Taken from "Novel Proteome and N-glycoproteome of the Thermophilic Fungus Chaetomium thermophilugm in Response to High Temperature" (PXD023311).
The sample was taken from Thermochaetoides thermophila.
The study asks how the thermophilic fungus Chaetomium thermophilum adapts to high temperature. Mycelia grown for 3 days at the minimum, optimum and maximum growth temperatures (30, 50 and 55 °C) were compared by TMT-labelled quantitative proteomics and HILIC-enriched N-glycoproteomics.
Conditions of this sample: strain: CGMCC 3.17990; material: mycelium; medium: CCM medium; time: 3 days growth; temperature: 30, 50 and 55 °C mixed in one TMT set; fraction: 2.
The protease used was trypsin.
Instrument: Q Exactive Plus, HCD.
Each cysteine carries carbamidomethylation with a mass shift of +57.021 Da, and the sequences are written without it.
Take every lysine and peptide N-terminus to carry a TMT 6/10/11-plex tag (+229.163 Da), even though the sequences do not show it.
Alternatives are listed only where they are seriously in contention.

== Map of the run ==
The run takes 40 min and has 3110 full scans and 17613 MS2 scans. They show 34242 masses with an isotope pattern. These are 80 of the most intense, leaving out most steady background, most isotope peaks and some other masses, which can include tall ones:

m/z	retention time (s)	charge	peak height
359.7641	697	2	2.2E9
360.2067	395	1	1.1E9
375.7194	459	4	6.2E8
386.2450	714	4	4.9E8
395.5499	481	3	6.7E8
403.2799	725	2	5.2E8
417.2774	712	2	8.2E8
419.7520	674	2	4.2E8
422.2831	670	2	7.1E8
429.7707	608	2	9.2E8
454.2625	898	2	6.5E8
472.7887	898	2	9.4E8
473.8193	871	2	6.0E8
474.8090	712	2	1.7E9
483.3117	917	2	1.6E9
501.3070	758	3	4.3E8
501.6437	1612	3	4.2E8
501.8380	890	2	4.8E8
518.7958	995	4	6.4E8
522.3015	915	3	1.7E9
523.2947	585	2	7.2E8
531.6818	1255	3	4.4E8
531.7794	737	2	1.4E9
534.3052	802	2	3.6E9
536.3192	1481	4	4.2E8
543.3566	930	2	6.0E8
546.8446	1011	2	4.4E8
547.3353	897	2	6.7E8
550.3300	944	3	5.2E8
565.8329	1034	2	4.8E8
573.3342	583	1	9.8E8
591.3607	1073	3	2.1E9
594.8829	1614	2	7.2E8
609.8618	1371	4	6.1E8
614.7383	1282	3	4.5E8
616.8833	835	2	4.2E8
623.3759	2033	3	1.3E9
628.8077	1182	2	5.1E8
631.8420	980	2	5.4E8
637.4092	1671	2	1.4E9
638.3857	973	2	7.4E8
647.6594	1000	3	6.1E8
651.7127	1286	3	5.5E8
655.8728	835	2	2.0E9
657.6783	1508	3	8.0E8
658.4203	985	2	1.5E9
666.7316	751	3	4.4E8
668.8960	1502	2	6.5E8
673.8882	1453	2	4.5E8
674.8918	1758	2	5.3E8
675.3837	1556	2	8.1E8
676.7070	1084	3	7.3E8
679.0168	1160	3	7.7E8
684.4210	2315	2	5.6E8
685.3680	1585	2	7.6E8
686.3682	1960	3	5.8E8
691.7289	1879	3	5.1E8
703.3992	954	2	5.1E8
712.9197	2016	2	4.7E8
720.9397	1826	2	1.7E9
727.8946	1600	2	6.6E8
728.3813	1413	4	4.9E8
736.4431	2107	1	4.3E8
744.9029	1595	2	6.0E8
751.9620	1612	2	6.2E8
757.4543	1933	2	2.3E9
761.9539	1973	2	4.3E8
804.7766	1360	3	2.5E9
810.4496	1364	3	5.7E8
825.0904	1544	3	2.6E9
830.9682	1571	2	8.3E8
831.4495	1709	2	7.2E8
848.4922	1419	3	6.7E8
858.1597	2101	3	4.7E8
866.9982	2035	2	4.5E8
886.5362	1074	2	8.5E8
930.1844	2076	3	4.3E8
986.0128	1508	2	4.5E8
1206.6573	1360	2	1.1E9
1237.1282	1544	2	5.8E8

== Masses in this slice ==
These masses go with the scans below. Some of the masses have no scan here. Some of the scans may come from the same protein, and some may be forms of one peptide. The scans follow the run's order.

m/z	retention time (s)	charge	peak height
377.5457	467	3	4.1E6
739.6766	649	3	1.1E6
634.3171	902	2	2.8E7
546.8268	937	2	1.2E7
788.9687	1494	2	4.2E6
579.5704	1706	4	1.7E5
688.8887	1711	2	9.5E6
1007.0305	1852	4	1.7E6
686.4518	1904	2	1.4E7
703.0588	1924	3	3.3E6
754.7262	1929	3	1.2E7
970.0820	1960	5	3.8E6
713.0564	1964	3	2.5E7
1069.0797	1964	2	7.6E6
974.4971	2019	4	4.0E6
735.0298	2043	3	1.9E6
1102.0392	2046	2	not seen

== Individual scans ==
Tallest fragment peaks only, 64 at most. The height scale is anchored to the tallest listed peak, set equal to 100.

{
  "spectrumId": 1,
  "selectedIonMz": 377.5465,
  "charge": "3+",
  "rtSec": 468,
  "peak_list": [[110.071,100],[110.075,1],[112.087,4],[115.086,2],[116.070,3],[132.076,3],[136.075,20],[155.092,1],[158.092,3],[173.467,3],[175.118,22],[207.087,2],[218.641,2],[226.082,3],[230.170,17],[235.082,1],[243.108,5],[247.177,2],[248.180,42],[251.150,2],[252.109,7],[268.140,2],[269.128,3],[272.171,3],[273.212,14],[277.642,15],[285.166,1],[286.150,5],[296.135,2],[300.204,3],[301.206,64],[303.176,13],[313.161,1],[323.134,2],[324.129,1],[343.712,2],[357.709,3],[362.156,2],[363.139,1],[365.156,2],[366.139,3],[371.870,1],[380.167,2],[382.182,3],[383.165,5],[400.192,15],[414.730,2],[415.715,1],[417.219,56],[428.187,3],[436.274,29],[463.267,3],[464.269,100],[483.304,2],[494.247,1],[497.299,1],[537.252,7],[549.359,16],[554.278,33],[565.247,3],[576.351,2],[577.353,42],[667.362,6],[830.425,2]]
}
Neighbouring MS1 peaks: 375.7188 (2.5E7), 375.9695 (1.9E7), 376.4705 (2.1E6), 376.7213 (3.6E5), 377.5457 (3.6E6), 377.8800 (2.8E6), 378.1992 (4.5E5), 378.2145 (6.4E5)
Suggested sequence: AYLHNQR
Chance of being right: 99%
Source protein: Mitochondrial fission process protein 1 (CTHT_0036800, G0S7L9, Chaetomium thermophilum)
Ions assigned: imm. H 110.071; imm. R-NH3 112.087; imm. Y 136.075; y1-NH3 158.092; y1 175.118; tag ion 230.170; internal NQ 243.108; internal LH 251.150; internal HN 252.109; y4-NH3^2 269.128; a1 273.212; y4^2 277.642; y2-H2O 285.166; y2-NH3 286.150; b1 301.206; y2 303.176; b4^2 357.709; p-NH3^3 371.870; internal HNQ 380.167; y3-NH3 400.192; b5^2 414.730; y6^2 415.715; y3 417.219; a2 436.274; b2 464.269; y4-NH3 537.252; a3 549.359; y4 554.278; b3 577.353; y5 667.362; y6 830.425

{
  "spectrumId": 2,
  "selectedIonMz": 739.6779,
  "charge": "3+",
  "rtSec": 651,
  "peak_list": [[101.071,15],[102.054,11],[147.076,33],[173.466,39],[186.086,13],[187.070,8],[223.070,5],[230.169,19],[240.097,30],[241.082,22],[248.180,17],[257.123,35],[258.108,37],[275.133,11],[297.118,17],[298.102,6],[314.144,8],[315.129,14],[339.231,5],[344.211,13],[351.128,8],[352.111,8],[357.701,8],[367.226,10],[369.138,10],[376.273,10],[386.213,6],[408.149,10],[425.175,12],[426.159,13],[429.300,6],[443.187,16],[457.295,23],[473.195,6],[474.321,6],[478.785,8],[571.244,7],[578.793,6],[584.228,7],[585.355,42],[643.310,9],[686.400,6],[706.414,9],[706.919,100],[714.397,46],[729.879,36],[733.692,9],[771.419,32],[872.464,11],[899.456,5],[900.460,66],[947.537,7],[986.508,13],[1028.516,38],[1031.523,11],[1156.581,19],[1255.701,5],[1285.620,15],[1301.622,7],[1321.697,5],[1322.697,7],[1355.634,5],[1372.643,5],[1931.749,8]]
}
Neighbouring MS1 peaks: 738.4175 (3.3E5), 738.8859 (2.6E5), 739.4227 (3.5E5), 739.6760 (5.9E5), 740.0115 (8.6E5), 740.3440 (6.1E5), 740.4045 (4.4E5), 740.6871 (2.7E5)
Suggested sequence: NIQEGEQQESQQEGQQQ
Chance of being right: 98%
Source protein: Single-stranded DNA-binding protein (CTHT_0025560, G0S604, Chaetomium thermophilum)
Ions assigned: imm. Q 101.071; imm. E 102.054; y1 147.076; tag ion 230.169; y2-H2O 257.123; y2-NH3 258.108; y2 275.133; internal QEG-H2O 297.118; internal GQQ 314.144; internal QEG 315.129; b1 344.211; a2 429.300; y4-NH3 443.187; b2 457.295; internal QQES 473.195; y5-H2O 571.244; b3 585.355; a4 686.400; b4 714.397; b5 771.419; a6 872.464; b6 900.460; b7 1028.516; b8 1156.581; b9 1285.620; b10-NH3 1355.634; b10 1372.643

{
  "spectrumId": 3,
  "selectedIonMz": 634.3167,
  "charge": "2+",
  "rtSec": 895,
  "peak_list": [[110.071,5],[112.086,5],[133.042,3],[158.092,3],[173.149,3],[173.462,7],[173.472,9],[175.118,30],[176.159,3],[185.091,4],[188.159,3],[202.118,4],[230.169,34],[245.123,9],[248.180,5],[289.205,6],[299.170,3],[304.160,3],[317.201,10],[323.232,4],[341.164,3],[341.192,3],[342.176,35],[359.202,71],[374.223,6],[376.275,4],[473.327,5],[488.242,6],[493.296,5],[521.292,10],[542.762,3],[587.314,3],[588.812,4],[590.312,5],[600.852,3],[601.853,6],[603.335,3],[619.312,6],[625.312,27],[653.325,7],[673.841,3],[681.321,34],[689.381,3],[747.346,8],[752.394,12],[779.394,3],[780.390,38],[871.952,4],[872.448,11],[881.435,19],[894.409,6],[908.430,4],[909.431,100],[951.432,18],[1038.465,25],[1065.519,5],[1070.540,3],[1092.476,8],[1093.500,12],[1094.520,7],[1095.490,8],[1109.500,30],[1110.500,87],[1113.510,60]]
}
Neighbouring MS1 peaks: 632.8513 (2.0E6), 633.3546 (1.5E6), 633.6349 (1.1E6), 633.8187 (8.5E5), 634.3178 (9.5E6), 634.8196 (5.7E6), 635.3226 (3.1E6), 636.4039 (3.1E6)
Suggested sequence: SGFCVEPSR
Chance of being right: 99%
Source protein: Putative carbohydrate binding protein (CTHT_0019080, G0S2Z5, Chaetomium thermophilum)
Ions assigned: imm. R-NH3 112.086; imm. C(cam) 133.042; y1-NH3 158.092; y1 175.118; internal PS 185.091; tag ion 230.169; y2-NH3 245.123; a1 289.205; b1 317.201; y3-H2O 341.192; y3-NH3 342.176; y3 359.202; b2 374.223; y4 488.242; a3 493.296; b3 521.292; y5 587.314; p-H2O^2 625.312; a4 653.325; b4 681.321; y6 747.346; a5 752.394; b5 780.390; a6 881.435; y7 894.409; b6 909.431; y8 951.432

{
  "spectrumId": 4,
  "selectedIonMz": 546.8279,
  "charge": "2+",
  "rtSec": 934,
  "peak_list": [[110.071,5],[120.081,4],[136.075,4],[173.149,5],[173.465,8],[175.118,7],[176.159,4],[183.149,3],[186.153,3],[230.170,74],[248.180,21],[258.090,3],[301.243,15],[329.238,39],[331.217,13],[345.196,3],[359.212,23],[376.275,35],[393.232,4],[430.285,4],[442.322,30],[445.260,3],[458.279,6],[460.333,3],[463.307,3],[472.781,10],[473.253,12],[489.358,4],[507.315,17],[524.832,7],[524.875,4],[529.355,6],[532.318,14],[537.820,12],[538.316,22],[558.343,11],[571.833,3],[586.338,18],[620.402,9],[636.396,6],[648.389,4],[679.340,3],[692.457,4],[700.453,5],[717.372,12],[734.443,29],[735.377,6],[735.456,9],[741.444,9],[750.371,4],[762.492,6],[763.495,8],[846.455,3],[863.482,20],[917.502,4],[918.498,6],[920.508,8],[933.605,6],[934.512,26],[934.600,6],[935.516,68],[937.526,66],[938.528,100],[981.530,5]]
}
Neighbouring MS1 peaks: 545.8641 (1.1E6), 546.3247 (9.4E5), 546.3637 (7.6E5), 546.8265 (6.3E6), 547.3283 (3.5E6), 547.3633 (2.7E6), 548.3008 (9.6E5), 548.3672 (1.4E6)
Suggested sequence: none found

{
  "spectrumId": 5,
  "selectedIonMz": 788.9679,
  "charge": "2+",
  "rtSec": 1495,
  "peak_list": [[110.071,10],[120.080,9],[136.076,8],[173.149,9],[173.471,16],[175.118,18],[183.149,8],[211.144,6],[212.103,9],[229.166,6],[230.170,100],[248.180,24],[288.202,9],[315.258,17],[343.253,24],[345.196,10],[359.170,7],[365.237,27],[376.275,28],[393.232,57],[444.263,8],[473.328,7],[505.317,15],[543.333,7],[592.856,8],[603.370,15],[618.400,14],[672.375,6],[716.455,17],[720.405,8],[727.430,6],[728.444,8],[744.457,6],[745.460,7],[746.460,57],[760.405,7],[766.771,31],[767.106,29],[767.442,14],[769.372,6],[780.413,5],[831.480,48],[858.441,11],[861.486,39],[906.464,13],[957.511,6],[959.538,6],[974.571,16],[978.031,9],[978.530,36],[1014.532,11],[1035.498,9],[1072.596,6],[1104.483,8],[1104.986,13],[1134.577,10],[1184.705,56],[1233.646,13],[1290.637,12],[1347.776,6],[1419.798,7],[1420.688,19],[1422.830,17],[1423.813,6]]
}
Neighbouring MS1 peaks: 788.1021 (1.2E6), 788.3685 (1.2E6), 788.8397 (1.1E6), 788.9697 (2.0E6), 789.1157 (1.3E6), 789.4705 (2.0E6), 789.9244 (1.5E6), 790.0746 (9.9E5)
Suggested sequence: unassigned
Seems to contain ions of: DVVEGEVGFEIR (2+), giving y1 175.118; y2 288.202; b2 444.263; b3 543.333; b4 672.375; y6 720.405; b6 858.441; y8 906.464; b7 957.511; b8 1014.532; y10 1134.577; y11 1233.646; b10 1290.637

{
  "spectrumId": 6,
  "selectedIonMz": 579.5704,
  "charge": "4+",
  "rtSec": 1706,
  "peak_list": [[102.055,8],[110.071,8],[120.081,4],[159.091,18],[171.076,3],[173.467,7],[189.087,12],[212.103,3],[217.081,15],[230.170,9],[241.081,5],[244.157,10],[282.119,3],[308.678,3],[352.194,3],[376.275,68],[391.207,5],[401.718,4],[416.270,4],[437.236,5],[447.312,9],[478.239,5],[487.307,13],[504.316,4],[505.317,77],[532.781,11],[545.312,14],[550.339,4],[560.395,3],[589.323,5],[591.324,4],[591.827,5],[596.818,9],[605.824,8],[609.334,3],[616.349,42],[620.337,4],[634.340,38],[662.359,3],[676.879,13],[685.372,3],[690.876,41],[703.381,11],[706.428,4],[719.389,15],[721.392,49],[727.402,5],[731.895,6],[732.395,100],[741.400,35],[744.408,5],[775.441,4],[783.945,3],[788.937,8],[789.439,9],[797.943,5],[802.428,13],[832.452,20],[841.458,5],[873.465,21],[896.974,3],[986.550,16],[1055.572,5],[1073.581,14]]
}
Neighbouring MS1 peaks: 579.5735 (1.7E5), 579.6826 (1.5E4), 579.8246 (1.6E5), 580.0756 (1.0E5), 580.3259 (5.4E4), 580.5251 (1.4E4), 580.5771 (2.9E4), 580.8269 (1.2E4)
Suggested sequence: SVEAWAISHGLTISEEK
Chance of being right: 99%
Source protein: Cholesterol oxidase (CTHT_0027980, G0S7F7, Chaetomium thermophilum)
Ions assigned: imm. E 102.055; imm. H 110.071; imm. W 159.091; internal SE-CO 189.087; internal SE 217.081; tag ion 230.170; y2-H2O^2 244.157; internal SHG 282.119; y3-H2O^2 308.678; y4-H2O^2 352.194; y1 376.275; b2 416.270; y2-H2O 487.307; y2 505.317; b3 545.312; b9-H2O^2 596.818; b9^2 605.824; b4 616.349; b10^2 634.340; b11^2 690.876; y4-H2O 703.381; y4 721.392; b12-H2O^2 732.395; b12^2 741.400; b13-H2O^2 788.937; b13-H2O^2 isotope 789.439; b13^2 797.943; b5 802.428; b14-H2O^2 832.452; b14^2 841.458; b6 873.465; b15-H2O^2 896.974; b7 986.550; b8-H2O 1055.572; b8 1073.581

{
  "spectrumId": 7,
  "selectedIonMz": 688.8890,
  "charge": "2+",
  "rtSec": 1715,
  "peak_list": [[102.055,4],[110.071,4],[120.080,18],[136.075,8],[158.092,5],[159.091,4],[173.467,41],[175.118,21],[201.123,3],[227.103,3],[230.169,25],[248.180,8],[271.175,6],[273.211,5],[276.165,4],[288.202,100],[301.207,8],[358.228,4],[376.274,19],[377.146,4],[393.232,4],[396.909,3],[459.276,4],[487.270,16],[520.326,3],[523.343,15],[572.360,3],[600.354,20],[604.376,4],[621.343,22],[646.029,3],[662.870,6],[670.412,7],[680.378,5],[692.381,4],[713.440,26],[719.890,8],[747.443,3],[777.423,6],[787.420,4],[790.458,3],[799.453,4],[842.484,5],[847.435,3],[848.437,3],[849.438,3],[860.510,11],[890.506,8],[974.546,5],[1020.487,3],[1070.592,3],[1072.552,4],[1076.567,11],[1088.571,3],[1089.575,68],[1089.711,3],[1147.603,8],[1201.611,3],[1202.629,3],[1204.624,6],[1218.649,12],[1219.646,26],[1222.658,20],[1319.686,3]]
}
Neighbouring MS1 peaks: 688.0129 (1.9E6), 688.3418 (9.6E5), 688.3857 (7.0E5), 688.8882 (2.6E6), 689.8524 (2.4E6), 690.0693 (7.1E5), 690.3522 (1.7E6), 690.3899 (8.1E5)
Suggested sequence: AGEILFNDLR
Chance of being right: 99%
Source protein: Mediator of RNA polymerase II transcription subunit 1 (CTHT_0063280, G0SEC7, Chaetomium thermophilum)
Ions assigned: imm. E 102.055; imm. F 120.080; y1-NH3 158.092; y1 175.118; tag ion 230.169; y2-NH3 271.175; a1 273.211; y2 288.202; b1 301.207; b2 358.228; internal FND 377.146; a3 459.276; b3 487.270; a4 572.360; b4 600.354; p-NH3^2 680.378; b5 713.440; y6 777.423; b6 860.510; y7 890.506; b7 974.546; b8-NH3 1072.552; y9 1076.567; b8 1089.575

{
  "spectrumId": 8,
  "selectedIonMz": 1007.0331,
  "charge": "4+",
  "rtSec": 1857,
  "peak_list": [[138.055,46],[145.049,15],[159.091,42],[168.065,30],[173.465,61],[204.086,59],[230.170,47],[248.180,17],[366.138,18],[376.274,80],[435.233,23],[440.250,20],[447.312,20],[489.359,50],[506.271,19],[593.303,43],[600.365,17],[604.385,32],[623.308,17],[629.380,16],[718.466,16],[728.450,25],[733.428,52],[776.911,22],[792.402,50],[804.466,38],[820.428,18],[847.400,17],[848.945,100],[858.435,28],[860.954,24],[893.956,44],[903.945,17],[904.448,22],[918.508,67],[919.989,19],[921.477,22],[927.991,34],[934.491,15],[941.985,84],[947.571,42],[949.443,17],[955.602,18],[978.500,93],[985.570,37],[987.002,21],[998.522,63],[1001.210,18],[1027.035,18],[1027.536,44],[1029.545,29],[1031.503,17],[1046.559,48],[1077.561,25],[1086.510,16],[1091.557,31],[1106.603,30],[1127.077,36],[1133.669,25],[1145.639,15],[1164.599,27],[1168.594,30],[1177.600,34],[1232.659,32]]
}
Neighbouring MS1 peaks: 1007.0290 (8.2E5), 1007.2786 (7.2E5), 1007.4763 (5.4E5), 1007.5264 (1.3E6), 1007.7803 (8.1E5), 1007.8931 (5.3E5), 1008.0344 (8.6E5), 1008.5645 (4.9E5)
Suggested sequence: TNIAVYTNPQHDLWIGEATPTLQSVQNAEDLK
Chance of being right: 99%
Source protein: L-arabinitol 4-dehydrogenase (CTHT_0058340, G0SCT3, Chaetomium thermophilum)
Ions assigned: imm. W 159.091; tag ion 230.170; y1 376.274; internal PTLQ 440.250; y2 489.359; y3 604.385; b4 629.380; b5 728.450; y4 733.428; b12^2 792.402; y5 804.466; b13^2 848.945; y6 918.508; b14^2 941.985; y16-NH3^2 978.500; b15^2 998.522; b16^2 1027.035; b16^2 isotope 1027.536; y7-NH3 1029.545; y7 1046.559; b17^2 1091.557; b8 1106.603; b18^2 1127.077; y8 1145.639; b19-H2O^2 1168.594; b19^2 1177.600; y9 1232.659

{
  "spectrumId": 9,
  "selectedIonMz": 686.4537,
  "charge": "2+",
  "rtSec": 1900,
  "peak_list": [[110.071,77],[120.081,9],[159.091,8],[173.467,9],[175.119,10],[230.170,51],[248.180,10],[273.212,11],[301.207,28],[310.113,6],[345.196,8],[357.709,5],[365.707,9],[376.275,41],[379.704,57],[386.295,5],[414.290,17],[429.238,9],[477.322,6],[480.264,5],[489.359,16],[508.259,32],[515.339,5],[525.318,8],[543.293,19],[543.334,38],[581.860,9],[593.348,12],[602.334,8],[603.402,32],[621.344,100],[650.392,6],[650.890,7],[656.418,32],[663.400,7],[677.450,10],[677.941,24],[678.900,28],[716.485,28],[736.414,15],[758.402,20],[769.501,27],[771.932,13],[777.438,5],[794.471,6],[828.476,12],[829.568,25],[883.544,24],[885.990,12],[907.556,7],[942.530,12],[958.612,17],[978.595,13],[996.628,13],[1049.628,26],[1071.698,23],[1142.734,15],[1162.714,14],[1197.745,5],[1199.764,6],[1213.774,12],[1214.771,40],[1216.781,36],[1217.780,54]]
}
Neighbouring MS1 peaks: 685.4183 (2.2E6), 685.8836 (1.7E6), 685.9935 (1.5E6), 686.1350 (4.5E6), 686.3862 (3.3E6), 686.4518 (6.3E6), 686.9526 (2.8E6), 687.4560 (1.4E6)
Suggested sequence: ALELLNLK
Chance of being right: 99%
Source protein: Methyltransferase-like protein (CTHT_0055790, G0SC37, Chaetomium thermophilum)
Ions assigned: tag ion 230.170; a1 273.212; b1 301.207; y1 376.275; a2 386.295; b2 414.290; y2 489.359; a3 515.339; b3-H2O 525.318; b3 543.334; y3 603.402; b4 656.418; p-H2O^2 677.450; p-NH3^2 677.941; y4 716.485; b5 769.501; y5 829.568; b6 883.544; y6 958.612; b7 996.628; y7 1071.698

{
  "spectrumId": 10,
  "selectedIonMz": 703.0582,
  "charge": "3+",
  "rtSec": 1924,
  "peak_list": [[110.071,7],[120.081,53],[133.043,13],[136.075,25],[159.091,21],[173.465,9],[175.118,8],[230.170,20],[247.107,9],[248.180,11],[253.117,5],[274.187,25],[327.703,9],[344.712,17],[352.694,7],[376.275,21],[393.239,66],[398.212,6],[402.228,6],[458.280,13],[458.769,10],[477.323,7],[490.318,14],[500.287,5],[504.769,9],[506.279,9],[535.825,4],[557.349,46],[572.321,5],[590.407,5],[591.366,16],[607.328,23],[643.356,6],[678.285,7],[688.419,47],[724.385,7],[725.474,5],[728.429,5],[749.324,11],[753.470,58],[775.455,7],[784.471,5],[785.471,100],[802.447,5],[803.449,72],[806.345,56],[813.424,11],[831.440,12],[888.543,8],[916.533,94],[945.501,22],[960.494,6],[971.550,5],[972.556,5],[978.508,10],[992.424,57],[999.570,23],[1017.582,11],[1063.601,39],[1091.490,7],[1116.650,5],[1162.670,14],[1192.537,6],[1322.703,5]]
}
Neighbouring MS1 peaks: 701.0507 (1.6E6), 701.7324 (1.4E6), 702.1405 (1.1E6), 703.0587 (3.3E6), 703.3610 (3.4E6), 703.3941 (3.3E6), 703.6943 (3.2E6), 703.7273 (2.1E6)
Suggested sequence: FETPVLFVCPPTNK
Chance of being right: 99%
Source protein: Modin (CTHT_0021150, G0S8B5, Chaetomium thermophilum)
Ions assigned: imm. F 120.081; imm. C(cam) 133.043; tag ion 230.170; y4^2 344.712; y1 376.275; y5^2 393.239; y2 490.318; b2 506.279; y3 591.366; b3 607.328; y4 688.419; a5 775.455; y5 785.471; b5 803.449; a6 888.543; b6 916.533; y6 945.501; b7 1063.601; b8 1162.670; b9 1322.703
Further peaks fit a co-eluting peptide: LDVPVYTVWGACEDVR (3+), giving y1 175.118; y2 274.187; b2 458.280; b3 557.349; y5 678.285; y6 749.324; b5 753.470; y7 806.345; y8 992.424; b7 1017.582; y9 1091.490; b8 1116.650; y10 1192.537

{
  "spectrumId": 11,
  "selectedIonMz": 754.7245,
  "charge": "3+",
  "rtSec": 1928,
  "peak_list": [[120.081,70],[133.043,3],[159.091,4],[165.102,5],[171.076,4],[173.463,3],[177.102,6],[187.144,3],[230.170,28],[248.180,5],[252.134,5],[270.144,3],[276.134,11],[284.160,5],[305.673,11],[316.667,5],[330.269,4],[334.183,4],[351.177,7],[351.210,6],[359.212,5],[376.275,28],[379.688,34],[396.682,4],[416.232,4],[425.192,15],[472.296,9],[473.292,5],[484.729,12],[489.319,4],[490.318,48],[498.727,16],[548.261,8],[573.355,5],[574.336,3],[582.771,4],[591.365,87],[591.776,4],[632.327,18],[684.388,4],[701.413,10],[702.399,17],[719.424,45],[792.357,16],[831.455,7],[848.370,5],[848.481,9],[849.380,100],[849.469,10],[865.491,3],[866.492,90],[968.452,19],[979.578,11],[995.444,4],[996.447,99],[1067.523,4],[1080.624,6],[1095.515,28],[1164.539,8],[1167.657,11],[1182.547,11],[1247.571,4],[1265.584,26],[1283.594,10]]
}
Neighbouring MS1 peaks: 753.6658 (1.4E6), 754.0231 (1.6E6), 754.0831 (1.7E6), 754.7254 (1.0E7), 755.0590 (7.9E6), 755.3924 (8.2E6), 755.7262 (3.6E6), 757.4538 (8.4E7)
Suggested sequence: ELCCGFVSTIFQTNK
Chance of being right: 99%
Source protein: Modin (CTHT_0021150, G0S8B5, Chaetomium thermophilum)
Ions assigned: imm. F 120.081; imm. C(cam) 133.043; tag ion 230.170; internal FQ 276.134; y4-H2O^2 351.210; b1 359.212; y1 376.275; b2 472.296; y2-NH3 473.292; y2 490.318; y3-H2O 573.355; y3-NH3 574.336; y3 591.365; b3 632.327; y4-H2O 701.413; y4-NH3 702.399; y4 719.424; b4 792.357; y5-H2O 848.481; b5 849.380; y5-NH3 849.469; y5 866.492; a6 968.452; y6 979.578; b6 996.447; a7 1067.523; y7 1080.624; b7 1095.515; b8-H2O 1164.539; y8 1167.657; b8 1182.547; b9-H2O 1265.584; b9 1283.594

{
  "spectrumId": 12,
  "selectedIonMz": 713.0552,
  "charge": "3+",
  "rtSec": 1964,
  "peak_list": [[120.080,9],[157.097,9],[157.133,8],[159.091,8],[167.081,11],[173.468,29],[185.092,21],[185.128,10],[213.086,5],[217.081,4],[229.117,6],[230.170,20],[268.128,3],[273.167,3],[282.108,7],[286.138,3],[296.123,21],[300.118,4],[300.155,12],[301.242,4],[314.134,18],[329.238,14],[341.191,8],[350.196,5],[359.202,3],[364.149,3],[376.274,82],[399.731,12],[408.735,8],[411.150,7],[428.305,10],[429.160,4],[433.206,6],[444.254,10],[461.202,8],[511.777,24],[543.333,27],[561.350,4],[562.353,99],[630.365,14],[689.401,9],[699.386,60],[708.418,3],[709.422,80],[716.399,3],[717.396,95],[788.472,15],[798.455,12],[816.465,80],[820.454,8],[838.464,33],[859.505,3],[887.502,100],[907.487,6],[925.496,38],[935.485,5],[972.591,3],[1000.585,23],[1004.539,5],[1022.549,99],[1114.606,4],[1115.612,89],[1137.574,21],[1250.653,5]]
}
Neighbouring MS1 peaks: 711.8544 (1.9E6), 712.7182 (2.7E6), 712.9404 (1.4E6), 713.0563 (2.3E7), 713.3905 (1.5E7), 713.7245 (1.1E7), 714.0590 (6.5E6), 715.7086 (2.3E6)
Suggested sequence: VVDSSVALDPSEFWK
Chance of being right: 99%
Source protein: Cholesterol oxidase (CTHT_0027980, G0S7F7, Chaetomium thermophilum)
Ions assigned: imm. F 120.080; internal PS-CO 157.097; internal AL-CO 157.133; imm. W 159.091; internal PS-H2O 167.081; internal PS 185.092; internal AL 185.128; internal DP 213.086; internal SE 217.081; internal LD 229.117; tag ion 230.170; y2-NH3^2 273.167; internal DPS-H2O 282.108; internal PSE-H2O 296.123; internal DPS 300.118; internal ALD 300.155; a1 301.242; internal PSE 314.134; b1 329.238; internal SEF 364.149; y1 376.274; b2 428.305; internal DPSE 429.160; internal PSEF 461.202; y6^2 511.777; b3 543.333; y2 562.353; b4 630.365; a5 689.401; b5-H2O 699.386; y3 709.422; b5 717.396; a6 788.472; b6-H2O 798.455; b6 816.465; y4-H2O 820.454; y4 838.464; a7 859.505; b7 887.502; y5-H2O 907.487; y5 925.496; a8 972.591; b8 1000.585; y6-H2O 1004.539; y6 1022.549; b9 1115.612; y7 1137.574; y8 1250.653

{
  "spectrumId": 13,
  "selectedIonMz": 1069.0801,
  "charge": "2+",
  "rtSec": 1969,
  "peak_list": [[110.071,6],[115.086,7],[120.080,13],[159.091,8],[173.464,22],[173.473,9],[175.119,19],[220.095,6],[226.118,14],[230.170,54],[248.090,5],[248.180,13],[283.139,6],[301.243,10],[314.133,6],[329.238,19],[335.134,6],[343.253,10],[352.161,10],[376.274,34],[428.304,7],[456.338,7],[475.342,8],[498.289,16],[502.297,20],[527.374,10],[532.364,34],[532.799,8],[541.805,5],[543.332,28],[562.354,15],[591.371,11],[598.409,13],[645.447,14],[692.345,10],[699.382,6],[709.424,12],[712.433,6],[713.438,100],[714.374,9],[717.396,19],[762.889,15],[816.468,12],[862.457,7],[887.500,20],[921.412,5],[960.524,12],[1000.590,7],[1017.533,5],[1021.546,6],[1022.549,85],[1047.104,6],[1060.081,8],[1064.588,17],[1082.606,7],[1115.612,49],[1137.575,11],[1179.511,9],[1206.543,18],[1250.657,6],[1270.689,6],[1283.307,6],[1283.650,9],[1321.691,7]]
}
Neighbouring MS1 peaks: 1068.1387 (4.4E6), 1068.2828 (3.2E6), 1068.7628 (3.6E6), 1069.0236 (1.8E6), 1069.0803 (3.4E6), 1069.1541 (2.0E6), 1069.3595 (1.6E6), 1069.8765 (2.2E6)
Same neutral mass as scan 12, in a different charge state and at about the same time. Shared peaks include scan 12's b8, b9, y1, y2, y3, y6, y7 and y8.
Suggested sequence: VVDSSVALDPSEFWK
Chance of being right: 99%
Source protein: Cholesterol oxidase (CTHT_0027980, G0S7F7, Chaetomium thermophilum)
Ions assigned: imm. F 120.080; imm. W 159.091; tag ion 230.170; a1 301.243; internal PSE 314.133; b1 329.238; y1 376.274; b2 428.304; b3 543.332; y2 562.354; b5-H2O 699.382; y3 709.424; b5 717.396; b6 816.468; b7 887.500; b8 1000.590; y6 1022.549; p-H2O^2 1060.081; b9 1115.612; y7 1137.575; y8 1250.657; y9 1321.691

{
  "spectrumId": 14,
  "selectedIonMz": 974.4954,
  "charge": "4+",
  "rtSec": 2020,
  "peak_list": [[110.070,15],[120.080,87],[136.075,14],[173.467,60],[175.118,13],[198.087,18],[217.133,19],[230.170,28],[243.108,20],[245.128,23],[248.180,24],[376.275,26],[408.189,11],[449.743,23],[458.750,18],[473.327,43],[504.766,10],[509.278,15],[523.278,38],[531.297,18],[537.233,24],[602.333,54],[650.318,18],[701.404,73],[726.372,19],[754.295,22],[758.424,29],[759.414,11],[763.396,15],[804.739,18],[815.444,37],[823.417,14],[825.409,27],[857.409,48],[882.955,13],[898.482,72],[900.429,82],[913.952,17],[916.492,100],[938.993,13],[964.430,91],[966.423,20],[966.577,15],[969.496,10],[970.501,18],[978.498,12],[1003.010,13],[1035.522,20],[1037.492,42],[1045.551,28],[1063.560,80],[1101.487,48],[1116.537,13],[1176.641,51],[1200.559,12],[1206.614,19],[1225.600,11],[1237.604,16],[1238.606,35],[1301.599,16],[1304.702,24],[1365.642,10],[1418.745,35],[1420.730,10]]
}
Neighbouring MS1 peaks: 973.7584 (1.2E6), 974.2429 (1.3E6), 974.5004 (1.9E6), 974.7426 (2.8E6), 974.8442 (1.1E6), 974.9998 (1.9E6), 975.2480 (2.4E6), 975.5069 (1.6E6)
Suggested sequence: ATEAVGGTFIQNPFYELLGQQVTVHPIGGACM(ox)SR as its M+1 isotope
Chance of being right: 99%
Source protein: Cholesterol oxidase (CTHT_0027980, G0S7F7, Chaetomium thermophilum)
Ions assigned: imm. H 110.070; imm. F 120.080; imm. Y 136.075; y1 175.118; internal PF-CO 217.133; tag ion 230.170; internal QN 243.108; internal PF 245.128; internal PFY 408.189; b3 531.297; internal PFYE 537.233; b4 602.333; internal PFYEL 650.318; b5 701.404; y7 754.295; b6 758.424; internal PFYELL 763.396; b7 815.444; y16-CH4SO^2 825.409; y16^2 857.409; b8-H2O 898.482; y9-CH4SO 900.429; y17^2 913.952; b8 916.492; y9 964.430; y18^2 970.501; y10-CH4SO 1037.492; b9-H2O 1045.551; b9 1063.560; y10 1101.487; y20^2 1116.537; b10 1176.641; y11 1200.559; y22-CH4SO^2 1206.614; y12-CH4SO 1237.604; y22^2 1238.606; y12 1301.599; b11 1304.702; b12 1418.745

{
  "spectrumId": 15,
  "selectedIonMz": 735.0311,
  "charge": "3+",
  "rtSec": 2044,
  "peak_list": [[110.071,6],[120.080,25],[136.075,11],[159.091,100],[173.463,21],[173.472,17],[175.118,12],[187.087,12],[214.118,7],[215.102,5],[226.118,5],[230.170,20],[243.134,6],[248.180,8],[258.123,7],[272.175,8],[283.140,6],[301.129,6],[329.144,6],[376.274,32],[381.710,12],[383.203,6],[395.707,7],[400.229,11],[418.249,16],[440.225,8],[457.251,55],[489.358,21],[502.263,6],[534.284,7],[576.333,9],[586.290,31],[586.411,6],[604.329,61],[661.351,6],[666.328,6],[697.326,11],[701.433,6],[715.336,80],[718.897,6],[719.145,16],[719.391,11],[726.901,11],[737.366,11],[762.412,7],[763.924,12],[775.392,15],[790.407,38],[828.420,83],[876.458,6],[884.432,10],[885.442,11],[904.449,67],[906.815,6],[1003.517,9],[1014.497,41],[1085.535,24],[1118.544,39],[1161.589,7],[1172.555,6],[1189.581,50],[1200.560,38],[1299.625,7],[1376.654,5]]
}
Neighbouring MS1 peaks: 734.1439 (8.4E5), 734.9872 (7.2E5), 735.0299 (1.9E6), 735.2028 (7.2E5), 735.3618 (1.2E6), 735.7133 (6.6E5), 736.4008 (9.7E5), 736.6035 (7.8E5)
Suggested sequence: TSWWNVN(deam)AWIEEGPQR
Chance of being right: 99%
Source protein: Single-stranded DNA-binding protein (CTHT_0025560, G0S604, Chaetomium thermophilum)
Ions assigned: imm. W 159.091; y1 175.118; internal NV 214.118; internal VN(deam) 215.102; internal PQ 226.118; tag ion 230.170; internal IE 243.134; internal AW 258.123; internal GPQ 283.140; internal WN 301.129; internal NVN(deam) 329.144; y3-NH3 383.203; y3 400.229; b2 418.249; y4-NH3 440.225; y4 457.251; a3 576.333; y5 586.290; b3 604.329; y6-H2O 697.326; y6 715.336; a4 762.412; b4 790.407; y7 828.420; a5 876.458; b5 904.449; b6 1003.517; y8 1014.497; y9 1085.535; b7 1118.544; a8 1161.589; b8-NH3 1172.555; b8 1189.581; y10 1200.560; y11 1299.625

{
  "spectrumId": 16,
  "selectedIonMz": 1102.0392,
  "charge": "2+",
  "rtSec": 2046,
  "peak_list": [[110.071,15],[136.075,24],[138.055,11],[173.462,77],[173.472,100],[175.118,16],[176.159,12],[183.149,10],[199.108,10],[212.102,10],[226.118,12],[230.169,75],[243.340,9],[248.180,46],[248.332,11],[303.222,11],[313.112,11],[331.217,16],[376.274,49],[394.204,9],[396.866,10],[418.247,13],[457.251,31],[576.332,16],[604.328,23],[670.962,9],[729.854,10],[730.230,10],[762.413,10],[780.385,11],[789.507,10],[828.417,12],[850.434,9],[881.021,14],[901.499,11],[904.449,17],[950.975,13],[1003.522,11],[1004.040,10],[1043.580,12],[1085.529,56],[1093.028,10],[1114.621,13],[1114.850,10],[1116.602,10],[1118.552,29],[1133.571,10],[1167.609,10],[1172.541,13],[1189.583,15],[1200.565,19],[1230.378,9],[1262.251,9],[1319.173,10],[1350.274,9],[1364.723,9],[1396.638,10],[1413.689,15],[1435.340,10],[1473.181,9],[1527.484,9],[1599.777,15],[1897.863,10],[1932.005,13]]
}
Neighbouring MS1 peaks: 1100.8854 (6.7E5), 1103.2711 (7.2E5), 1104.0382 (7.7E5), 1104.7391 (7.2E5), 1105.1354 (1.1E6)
The same neutral mass as scan 15, in a different charge state and at about the same time. The peaks in common include scan 15's b6, b7, b8, y1, y4, y7, y9 and y10.
Suggested sequence: TSWWNVN(deam)AWIEEGPQR
Chance of being right: 99%
Source protein: Single-stranded DNA-binding protein (CTHT_0025560, G0S604, Chaetomium thermophilum)
Ions assigned: y1 175.118; tag ion 230.169; a1 303.222; b1 331.217; b2 418.247; y4 457.251; a3 576.332; b3 604.328; y7 828.417; b5 904.449; b6 1003.522; y9 1085.529; p-H2O^2 1093.028; b7 1118.552; b8-NH3 1172.541; b8 1189.583; y10 1200.565; y12-NH3 1396.638; y12 1413.689; y13 1599.777

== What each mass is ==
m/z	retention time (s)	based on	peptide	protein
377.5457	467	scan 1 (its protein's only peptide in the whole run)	AYLHNQR	Mitochondrial fission process protein 1 (G0S7L9) (rests on one peptide)
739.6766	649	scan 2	NIQEGEQQESQQEGQQQ	Single-stranded DNA-binding protein (G0S604)
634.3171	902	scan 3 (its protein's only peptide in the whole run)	SGFCVEPSR	Putative carbohydrate binding protein (G0S2Z5) (rests on one peptide)
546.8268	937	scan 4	not assigned	-
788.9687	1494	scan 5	not assigned	-
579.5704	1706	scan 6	SVEAWAISHGLTISEEK	Cholesterol oxidase (G0S7F7)
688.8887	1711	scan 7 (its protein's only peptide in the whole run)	AGEILFNDLR	Mediator of RNA polymerase II transcription subunit 1 (G0SEC7) (rests on one peptide)
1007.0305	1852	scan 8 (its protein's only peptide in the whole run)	TNIAVYTNPQHDLWIGEATPTLQSVQNAEDLK	L-arabinitol 4-dehydrogenase (G0SCT3) (rests on one peptide)
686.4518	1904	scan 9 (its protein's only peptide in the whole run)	ALELLNLK	Methyltransferase-like protein (G0SC37) (rests on one peptide)
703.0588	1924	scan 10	FETPVLFVCPPTNK	Modin (G0S8B5)
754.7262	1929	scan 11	ELCCGFVSTIFQTNK	Modin (G0S8B5)
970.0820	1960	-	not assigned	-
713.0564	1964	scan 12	VVDSSVALDPSEFWK	Cholesterol oxidase (G0S7F7)
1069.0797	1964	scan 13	VVDSSVALDPSEFWK	Cholesterol oxidase (G0S7F7)
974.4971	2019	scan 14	ATEAVGGTFIQNPFYELLGQQVTVHPIGGACM(ox)SR as its M+1 isotope	Cholesterol oxidase (G0S7F7)
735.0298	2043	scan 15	TSWWNVN(deam)AWIEEGPQR	Single-stranded DNA-binding protein (G0S604)
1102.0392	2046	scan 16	TSWWNVN(deam)AWIEEGPQR	Single-stranded DNA-binding protein (G0S604)

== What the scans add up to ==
- Scans 2, 15 and 16: 2 peptides of Single-stranded DNA-binding protein (CTHT_0025560, G0S604, Chaetomium thermophilum). These scans cover residues 68-83 and 133-149 of its 149 residues.
- Scans 6, 12, 13 and 14: 3 peptides of Cholesterol oxidase (CTHT_0027980, G0S7F7, Chaetomium thermophilum). These scans cover residues 588-621, 675-691 and 863-877 of its 1364 residues.
- Scans 10 and 11: 2 peptides of Modin (CTHT_0021150, G0S8B5, Chaetomium thermophilum). These scans cover residues 94-107 and 329-343 of its 824 residues.